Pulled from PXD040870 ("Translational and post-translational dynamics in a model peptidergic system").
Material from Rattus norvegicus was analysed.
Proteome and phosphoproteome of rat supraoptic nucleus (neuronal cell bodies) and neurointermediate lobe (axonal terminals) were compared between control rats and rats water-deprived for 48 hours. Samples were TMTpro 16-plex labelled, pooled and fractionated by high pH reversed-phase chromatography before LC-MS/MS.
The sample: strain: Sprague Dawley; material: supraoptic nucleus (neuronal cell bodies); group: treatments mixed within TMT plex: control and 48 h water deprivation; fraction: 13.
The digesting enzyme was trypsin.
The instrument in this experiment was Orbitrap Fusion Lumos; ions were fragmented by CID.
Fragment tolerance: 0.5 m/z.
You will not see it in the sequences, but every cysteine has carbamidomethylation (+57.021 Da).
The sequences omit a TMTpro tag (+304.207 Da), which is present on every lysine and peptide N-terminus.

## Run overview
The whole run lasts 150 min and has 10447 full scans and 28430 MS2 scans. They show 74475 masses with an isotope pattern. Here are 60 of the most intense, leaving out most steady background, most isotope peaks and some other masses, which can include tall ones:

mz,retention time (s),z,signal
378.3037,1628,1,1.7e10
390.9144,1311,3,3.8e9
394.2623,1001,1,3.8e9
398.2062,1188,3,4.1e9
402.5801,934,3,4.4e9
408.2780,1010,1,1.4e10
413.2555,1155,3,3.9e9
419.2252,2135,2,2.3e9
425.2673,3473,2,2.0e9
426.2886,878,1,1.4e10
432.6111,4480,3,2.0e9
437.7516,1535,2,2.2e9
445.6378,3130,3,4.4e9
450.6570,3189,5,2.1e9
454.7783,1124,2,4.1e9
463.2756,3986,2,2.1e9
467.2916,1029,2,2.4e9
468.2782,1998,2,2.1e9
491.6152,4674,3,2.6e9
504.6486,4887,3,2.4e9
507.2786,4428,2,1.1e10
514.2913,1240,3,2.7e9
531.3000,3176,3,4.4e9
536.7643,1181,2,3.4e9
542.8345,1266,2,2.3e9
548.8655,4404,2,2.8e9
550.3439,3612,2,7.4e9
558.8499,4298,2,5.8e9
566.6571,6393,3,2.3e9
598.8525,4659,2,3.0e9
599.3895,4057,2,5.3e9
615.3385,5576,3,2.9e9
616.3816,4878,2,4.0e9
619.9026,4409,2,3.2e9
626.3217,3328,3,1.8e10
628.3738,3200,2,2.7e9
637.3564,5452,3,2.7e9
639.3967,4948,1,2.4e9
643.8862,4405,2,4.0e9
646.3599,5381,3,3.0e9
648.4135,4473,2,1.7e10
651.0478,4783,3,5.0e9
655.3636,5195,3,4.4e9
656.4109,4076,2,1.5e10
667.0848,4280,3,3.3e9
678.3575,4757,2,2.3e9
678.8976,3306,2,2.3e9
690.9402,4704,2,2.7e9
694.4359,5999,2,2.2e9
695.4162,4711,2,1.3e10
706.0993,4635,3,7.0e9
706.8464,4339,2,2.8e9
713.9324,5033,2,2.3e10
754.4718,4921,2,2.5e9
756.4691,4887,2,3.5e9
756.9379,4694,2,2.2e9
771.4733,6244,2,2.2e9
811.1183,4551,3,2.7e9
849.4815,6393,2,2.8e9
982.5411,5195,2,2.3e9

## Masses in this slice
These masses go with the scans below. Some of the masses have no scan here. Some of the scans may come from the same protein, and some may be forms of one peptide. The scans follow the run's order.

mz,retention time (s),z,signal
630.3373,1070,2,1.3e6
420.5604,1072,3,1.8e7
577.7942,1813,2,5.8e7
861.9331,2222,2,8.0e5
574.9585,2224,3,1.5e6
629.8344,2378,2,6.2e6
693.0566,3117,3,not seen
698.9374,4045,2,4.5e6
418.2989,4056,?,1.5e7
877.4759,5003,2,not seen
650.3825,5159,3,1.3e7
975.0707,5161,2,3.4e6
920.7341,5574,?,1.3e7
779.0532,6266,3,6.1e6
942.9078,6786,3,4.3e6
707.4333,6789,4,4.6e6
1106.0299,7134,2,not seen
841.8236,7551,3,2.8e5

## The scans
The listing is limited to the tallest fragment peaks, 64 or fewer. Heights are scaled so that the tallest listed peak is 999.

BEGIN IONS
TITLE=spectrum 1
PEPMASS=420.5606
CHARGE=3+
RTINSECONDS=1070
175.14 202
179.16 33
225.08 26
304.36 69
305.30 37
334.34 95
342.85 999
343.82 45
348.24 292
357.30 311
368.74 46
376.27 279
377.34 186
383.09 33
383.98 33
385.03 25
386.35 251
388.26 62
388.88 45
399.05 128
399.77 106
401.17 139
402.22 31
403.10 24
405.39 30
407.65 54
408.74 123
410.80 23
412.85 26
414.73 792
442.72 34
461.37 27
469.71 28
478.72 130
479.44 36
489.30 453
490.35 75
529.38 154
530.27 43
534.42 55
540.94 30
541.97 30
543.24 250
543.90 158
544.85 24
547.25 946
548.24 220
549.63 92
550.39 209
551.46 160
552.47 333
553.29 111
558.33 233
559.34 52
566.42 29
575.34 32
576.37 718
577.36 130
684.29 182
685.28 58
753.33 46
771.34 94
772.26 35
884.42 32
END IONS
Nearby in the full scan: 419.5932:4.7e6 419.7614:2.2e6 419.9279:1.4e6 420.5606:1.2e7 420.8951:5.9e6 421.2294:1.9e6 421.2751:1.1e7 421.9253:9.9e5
Candidate peptides:
  ALSHENER (confidence 0.99)
Explained peaks: 342.85 y5++, 547.25 y4+, 414.73 p-H2O+++, 576.37 b3+, 489.30 b2+, 357.30 b4++, 348.24 a1+ or b4-H2O++, 376.27 b1+, 386.35 y6++, 543.24 b7++, 558.33 b3-H2O+, 548.24 y4+ M+1, 175.14 y1+, 684.29 y5+, 401.17 y3-NH3+, 478.72 b6++, 577.36 b3+ M+1, 771.34 y6+, 490.35 b2+ M+1, 685.28 y5+ M+1, 559.34 b3-H2O+ M+1, 753.33 y6-H2O+, 772.26 y6+ M+1, 442.72 y7++, 884.42 y7+, 402.22 y3-NH3+ M+1, 461.37 a2+

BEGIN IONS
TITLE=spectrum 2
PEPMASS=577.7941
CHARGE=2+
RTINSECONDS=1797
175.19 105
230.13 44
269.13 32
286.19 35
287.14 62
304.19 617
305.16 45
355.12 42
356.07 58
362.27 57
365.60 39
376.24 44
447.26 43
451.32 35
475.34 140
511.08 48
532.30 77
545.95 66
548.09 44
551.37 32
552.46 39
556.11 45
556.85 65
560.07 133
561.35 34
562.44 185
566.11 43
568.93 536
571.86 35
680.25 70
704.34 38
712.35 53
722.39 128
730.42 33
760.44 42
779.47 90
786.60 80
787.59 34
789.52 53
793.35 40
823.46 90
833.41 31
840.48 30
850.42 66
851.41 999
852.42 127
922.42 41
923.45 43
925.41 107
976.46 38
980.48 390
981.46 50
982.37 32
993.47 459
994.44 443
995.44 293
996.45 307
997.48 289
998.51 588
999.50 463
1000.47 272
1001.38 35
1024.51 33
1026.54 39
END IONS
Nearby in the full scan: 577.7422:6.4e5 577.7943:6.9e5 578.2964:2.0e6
Candidate peptides:
  GLSCEER (confidence 0.98)
Explained peaks: 851.41 b5+, 304.19 y2+, 568.93 p-H2O++, 980.48 b6+, 562.44 b3+, 475.34 b2+, 722.39 b4+, 852.42 b5+ M+1, 175.19 y1+, 823.46 a5+, 680.25 y5+, 287.14 y2-NH3+, 362.27 b1+, 981.46 b6+ M+1, 447.26 a2+, 793.35 y6+, 704.34 b4-H2O+, 286.19 y2-H2O+, 833.41 b5-H2O+

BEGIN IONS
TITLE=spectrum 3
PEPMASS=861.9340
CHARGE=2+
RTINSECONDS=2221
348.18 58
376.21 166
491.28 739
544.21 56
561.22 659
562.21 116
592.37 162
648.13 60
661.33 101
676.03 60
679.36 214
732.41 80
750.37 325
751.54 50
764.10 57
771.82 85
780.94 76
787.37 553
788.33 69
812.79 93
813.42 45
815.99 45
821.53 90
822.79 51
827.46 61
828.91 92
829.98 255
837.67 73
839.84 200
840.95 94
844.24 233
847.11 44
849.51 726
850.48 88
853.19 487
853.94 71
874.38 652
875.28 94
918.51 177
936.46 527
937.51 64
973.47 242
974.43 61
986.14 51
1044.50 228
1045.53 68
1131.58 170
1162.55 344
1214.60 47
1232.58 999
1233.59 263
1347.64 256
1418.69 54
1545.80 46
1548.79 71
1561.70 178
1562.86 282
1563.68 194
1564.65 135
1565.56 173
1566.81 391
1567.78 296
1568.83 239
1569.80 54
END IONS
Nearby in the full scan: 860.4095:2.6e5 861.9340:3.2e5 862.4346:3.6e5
Candidate peptides:
  ADTSAVSPEGNSQR (confidence 0.99)
Explained peaks: 1232.58 y12+, 491.28 b2+, 849.51 b6+, 561.22 y5+, 874.38 y8+, 787.37 y7+, 936.46 b7+, 853.19 p-H2O++, 1162.55 b9+, 750.37 b5+, 1233.59 y12+ M+1, 1347.64 y13+, 973.47 y9+, 1044.50 y10+, 679.36 b4+, 918.51 b7-H2O+, 1131.58 y11+, 376.21 b1+, 592.37 b3+, 562.21 y5+ M+1, 661.33 b4-H2O+, 875.28 y8+ M+1, 821.53 a6+, 850.48 b6+ M+1, 732.41 b5-H2O+, 1548.79 b13+, 788.33 y7+ M+1, 1045.53 y10+ M+1, 937.51 b7+ M+1, 974.43 y9+ M+1, 348.18 a1+, 544.21 y5-NH3+, 751.54 b5+ M+1, 1214.60 y12-H2O+

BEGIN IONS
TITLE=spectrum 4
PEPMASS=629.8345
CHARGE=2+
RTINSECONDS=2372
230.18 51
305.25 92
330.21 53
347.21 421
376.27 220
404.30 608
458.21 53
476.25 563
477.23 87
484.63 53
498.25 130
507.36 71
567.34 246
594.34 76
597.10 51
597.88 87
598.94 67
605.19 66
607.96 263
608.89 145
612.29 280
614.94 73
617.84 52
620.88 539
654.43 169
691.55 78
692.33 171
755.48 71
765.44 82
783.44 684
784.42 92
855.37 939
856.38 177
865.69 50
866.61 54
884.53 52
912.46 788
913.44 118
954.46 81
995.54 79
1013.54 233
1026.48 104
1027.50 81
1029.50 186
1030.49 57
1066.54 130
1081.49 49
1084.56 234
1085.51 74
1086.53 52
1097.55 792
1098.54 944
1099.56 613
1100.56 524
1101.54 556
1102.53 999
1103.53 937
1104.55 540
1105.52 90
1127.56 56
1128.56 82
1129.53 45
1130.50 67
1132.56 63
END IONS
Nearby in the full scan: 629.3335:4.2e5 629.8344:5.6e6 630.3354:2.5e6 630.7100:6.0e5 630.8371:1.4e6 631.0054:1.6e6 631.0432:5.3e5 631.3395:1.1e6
Candidate peptides:
  VYSEETAR (confidence 0.99)
Explained peaks: 855.37 y7+, 912.46 b5+, 783.44 b4+, 404.30 b1+, 476.25 y4+, 620.88 p-H2O++, 347.21 y3+, 567.34 b2+, 1084.56 b7+, 1013.54 b6+, 376.27 a1+, 856.38 y7+ M+1, 692.33 y6+, 654.43 b3+, 1066.54 b7-H2O+, 913.44 b5+ M+1, 784.42 b4+ M+1, 477.23 y4+ M+1, 765.44 b4-H2O+, 995.54 b6-H2O+, 1085.51 b7+ M+1, 755.48 a4+, 605.19 y5+, 458.21 y4-H2O+, 330.21 y3-NH3+, 884.53 a5+

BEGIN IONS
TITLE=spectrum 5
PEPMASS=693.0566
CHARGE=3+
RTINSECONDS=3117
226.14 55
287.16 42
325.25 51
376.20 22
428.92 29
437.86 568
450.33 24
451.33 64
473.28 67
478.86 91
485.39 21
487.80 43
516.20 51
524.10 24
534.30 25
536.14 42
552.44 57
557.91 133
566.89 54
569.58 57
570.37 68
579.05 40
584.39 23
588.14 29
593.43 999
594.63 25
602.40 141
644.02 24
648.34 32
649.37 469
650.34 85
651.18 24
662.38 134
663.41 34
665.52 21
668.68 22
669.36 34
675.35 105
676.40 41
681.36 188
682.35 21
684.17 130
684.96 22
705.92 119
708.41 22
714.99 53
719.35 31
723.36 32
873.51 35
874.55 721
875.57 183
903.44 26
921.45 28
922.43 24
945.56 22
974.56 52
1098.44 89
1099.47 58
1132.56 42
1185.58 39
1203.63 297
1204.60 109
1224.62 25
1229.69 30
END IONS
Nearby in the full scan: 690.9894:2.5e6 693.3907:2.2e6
Candidate peptides:
  GATQGPSAGTAPQPTK (confidence 0.99)
Explained peaks: 593.43 b11-H2O++, 874.55 y5+, 437.86 y5++, 649.37 y3+, 1203.63 b11+, 875.57 y5+ M+1, 602.40 b11++, 662.38 b4+, 557.91 b10-H2O++, 705.92 b13-H2O++, 1204.60 b11+ M+1, 478.86 b8-H2O++, 650.34 y3+ M+1, 473.28 y6++, 451.33 y1+, 226.14 y1++, 566.89 b10++, 714.99 b13++, 974.56 b8+, 325.25 y3++, 487.80 b8++, 1132.56 b10+, 1185.58 b11-H2O+, 663.41 b4+ M+1, 719.35 b5+, 903.44 b7+, 534.30 b3+, 945.56 y6+, 708.41 y12++

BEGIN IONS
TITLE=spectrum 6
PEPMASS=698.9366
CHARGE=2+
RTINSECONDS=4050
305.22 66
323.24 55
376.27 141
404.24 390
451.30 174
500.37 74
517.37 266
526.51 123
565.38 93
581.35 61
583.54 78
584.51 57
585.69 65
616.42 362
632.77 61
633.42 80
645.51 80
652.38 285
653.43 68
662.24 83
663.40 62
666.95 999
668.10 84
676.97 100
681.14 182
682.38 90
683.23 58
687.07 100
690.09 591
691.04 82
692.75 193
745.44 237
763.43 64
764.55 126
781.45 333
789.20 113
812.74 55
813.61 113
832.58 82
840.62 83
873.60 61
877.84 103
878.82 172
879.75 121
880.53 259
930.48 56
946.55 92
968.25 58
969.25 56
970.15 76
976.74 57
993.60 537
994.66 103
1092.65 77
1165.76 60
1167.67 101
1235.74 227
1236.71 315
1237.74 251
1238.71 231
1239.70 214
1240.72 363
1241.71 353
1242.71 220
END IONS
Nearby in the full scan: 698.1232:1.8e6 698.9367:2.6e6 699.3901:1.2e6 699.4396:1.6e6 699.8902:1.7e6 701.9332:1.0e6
Candidate peptides:
  VLVESNK (confidence 0.99)
Explained peaks: 690.09 p-H2O++, 993.60 y6+, 404.24 b1+, 616.42 b3+, 781.45 y4+, 652.38 y3+, 517.37 b2+, 880.53 y5+, 745.44 b4+, 451.30 y1+, 376.27 a1+, 994.66 y6+ M+1, 565.38 y2+, 946.55 b6+, 832.58 b5+, 500.37 b2-NH3+, 653.43 y3+ M+1, 763.43 y4-H2O+

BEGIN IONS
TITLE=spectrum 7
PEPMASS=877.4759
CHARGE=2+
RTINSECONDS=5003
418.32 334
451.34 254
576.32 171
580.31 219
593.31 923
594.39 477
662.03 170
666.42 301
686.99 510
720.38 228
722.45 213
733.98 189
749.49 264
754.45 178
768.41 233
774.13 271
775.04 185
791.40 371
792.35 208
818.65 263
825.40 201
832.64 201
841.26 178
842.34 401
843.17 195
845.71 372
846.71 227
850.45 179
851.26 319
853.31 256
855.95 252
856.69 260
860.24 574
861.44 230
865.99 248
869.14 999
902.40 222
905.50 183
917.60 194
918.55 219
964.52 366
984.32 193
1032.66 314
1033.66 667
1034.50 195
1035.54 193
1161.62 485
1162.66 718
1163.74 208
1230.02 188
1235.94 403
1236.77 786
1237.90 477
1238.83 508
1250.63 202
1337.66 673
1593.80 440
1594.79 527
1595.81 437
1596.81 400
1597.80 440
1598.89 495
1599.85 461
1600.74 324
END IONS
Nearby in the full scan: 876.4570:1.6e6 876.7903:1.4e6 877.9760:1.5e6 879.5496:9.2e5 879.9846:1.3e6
Candidate peptides:
  LTSNALQEPSSFR (confidence 0.99)
Explained peaks: 593.31 y5+, 1161.62 b8+, 594.39 y5+ M+1, 791.40 b5+, 418.32 b1+, 1032.66 b7+, 720.38 b4+, 722.45 y6+, 792.35 b5+ M+1, 1034.50 y9+, 850.45 y7+, 576.32 y5-NH3+

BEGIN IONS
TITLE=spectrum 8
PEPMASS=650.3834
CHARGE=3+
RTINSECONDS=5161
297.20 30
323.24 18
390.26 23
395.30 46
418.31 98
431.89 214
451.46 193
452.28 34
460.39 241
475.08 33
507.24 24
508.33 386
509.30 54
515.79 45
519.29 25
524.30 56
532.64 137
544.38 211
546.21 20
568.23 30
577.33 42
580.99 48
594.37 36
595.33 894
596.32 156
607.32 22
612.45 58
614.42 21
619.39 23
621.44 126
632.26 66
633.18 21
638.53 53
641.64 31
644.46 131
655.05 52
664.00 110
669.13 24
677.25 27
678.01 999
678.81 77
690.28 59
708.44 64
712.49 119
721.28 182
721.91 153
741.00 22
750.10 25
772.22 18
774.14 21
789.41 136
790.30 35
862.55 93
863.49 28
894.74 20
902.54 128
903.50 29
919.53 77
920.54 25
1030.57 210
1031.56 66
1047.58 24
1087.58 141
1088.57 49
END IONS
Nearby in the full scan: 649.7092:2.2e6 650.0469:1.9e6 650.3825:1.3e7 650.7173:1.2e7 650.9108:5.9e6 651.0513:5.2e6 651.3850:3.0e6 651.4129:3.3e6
Candidate peptides:
  NAEAVLQGPGISGK (confidence 0.99)
Explained peaks: 678.01 b11++, 595.33 y3+, 508.33 y2+, 460.39 y7++, 431.89 y6++, 544.38 b8++, 1030.57 b7+, 451.46 y1+ or y7-H2O++, 721.28 b12++ or y12-H2O++, 596.32 y3+ M+1, 1087.58 b8+, 789.41 b5+, 644.46 p-H2O+++, 902.54 b6+, 621.44 b10++ or y10-H2O++, 712.49 b12-H2O++, 862.55 y6+, 919.53 y7+, 1031.56 b7+ M+1, 708.44 y4+, 690.28 b4+, 524.30 y8++, 509.30 y2+ M+1, 1088.57 b8+ M+1, 580.99 y9++, 577.33 y3-H2O+, 790.30 b5+ M+1, 903.50 b6+ M+1, 863.49 y6+ M+1, 920.54 y7+ M+1, 1047.58 y8+, 619.39 b3+

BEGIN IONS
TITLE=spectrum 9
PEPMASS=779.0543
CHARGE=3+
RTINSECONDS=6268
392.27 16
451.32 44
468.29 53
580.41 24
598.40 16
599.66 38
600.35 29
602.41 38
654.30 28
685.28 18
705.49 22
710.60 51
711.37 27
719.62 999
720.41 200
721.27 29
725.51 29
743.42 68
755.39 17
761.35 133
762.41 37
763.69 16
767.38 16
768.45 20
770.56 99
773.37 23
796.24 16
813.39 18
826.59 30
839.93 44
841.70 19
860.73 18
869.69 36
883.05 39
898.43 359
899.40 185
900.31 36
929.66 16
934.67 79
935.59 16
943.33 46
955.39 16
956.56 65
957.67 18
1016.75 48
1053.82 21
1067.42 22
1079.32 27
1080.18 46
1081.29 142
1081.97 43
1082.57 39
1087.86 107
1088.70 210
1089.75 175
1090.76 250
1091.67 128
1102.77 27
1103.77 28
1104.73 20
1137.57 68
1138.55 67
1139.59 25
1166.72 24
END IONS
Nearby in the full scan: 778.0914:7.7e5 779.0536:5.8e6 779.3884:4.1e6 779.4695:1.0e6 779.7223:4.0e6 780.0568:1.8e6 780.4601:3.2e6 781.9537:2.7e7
Candidate peptides:
  YWEDGSRPNLQSFFER (confidence 0.99)
Explained peaks: 719.62 y12++, 898.43 b4+, 899.40 b4+ M+1, 1081.29 b15++, 1137.57 y9+, 468.29 b1+, 1016.75 b14++, 451.32 y3+, 654.30 b2+, 705.49 b9++

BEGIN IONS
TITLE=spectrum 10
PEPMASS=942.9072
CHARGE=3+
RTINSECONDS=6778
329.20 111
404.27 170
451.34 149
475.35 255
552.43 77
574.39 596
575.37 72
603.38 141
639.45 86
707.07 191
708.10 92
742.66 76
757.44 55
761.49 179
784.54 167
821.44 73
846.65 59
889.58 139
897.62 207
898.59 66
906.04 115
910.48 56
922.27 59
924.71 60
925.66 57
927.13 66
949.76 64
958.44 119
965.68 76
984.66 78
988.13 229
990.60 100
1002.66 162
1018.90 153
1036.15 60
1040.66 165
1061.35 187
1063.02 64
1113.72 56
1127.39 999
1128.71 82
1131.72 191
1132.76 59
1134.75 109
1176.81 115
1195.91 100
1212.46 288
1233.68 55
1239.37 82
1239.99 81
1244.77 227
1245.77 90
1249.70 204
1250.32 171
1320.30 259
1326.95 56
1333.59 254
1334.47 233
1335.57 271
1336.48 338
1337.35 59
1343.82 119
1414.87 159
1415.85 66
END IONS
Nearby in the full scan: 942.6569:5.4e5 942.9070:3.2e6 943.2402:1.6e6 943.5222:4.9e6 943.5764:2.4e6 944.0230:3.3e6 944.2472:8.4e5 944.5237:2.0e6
Candidate peptides:
  VAVPLLSSGGQVAVLELQKPGR (confidence 0.99)
Explained peaks: 1127.39 y19++, 574.39 b3+, 1212.46 y21++, 475.35 b2+, 1244.77 y8+, 897.62 b6+, 1249.70 b19++, 1131.72 y7+, 707.07 b12++, 761.49 y4+, 404.27 b1+, 784.54 b5+, 1002.66 y6+, 1414.87 y10+, 889.58 y5+, 1343.82 y9+, 1176.81 y20++, 329.20 y3+, 1245.77 y8+ M+1, 1128.71 b9+, 742.66 b13++, 965.68 y16++, 821.44 y12++, 575.37 b3+ M+1, 898.59 b6+ M+1, 1415.85 y10+ M+1, 922.27 y15++, 1132.76 y7+ M+1, 1113.72 y7-H2O+, 757.44 y11++

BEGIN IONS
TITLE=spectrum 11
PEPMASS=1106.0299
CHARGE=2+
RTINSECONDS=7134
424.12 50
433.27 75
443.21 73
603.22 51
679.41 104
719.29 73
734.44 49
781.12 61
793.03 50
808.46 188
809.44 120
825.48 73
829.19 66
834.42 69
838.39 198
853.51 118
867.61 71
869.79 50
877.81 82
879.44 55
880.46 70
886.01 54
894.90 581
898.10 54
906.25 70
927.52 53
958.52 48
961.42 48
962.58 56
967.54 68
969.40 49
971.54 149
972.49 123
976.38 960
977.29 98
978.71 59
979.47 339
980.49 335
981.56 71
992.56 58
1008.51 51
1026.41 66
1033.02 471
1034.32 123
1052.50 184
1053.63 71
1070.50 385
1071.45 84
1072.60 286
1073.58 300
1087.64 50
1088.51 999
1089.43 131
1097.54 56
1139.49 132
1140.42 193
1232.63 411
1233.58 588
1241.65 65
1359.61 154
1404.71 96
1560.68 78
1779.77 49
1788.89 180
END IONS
Candidate peptides:
  QFVEYTCPTEDIYLE (confidence 0.90)
Explained peaks: 1232.63 b7+, 979.47 y8+, 1072.60 b6+, 808.46 b4+, 971.54 b5+, 1139.49 y9+, 809.44 b4+ M+1, 679.41 b3+, 433.27 b1+, 424.12 y3+, 961.42 y8-H2O+

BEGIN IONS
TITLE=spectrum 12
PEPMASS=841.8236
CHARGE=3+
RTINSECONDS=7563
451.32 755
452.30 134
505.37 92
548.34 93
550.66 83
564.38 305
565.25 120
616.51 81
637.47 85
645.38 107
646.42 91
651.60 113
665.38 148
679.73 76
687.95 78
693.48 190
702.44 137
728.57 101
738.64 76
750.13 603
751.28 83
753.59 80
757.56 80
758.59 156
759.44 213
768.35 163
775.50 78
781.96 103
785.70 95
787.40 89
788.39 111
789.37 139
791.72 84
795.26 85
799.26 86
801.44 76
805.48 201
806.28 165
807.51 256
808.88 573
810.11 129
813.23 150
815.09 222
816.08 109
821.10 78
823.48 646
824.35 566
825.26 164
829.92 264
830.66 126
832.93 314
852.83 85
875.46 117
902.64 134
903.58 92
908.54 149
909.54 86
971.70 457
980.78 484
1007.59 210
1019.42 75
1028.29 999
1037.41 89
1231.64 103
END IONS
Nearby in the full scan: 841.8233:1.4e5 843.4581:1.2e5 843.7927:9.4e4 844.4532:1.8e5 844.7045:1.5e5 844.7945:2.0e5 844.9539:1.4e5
Candidate peptides:
  TVPQDSSVIATLVDQTIK (confidence 0.90)
Explained peaks: 1028.29 b17-H2O++, 451.32 y1+, 750.13 b12-H2O++, 808.88 b13++, 980.78 b16++, 971.70 b16-H2O++, 564.38 y2+, 1007.59 y6+, 693.48 b11-H2O++, 908.54 y5+, 665.38 y3+, 702.44 b11++ or a4+, 452.30 y1+ M+1, 565.25 y2+ M+1, 1231.64 b9+, 505.37 b2+, 909.54 y5+ M+1, 616.51 b9++, 775.50 y4-H2O+, 1019.42 b7+

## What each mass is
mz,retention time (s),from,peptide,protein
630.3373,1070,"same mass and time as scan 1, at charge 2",ALSHENER,Optn
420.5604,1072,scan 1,ALSHENER,Optn
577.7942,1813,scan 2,GLSCEER,Gdap1l1
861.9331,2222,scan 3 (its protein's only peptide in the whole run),ADTSAVSPEGNSQR,Samd9 (rests on one peptide)
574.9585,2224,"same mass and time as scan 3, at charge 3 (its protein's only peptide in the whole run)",ADTSAVSPEGNSQR,Samd9 (rests on one peptide)
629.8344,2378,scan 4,VYSEETAR,Nacad
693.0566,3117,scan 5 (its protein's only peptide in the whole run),GATQGPSAGTAPQPTK,Znf830 (rests on one peptide)
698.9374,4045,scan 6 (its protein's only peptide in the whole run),VLVESNK,Atp7a (rests on one peptide)
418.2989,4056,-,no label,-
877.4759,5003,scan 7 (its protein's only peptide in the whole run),LTSNALQEPSSFR,Ythdc2 (rests on one peptide)
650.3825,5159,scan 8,NAEAVLQGPGISGK,Flii
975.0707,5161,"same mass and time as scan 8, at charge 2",NAEAVLQGPGISGK,Flii
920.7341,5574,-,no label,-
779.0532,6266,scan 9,YWEDGSRPNLQSFFER,Gdap1l1
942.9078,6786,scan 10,VAVPLLSSGGQVAVLELQKPGR,Coro7
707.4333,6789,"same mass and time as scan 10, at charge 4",VAVPLLSSGGQVAVLELQKPGR,Coro7
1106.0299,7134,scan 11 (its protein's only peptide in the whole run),QFVEYTCPTEDIYLE,Mapk8ip1 (rests on one peptide)
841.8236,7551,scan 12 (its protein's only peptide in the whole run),TVPQDSSVIATLVDQTIK,Sirt1 (rests on one peptide)

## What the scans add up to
- Scans 2 and 9: 2 peptides of Ganglioside-induced differentiation-associated protein 1-like 1 (Gdap1l1, B4F774). These scans cover residues 80-86 and 299-314 of its 377 residues.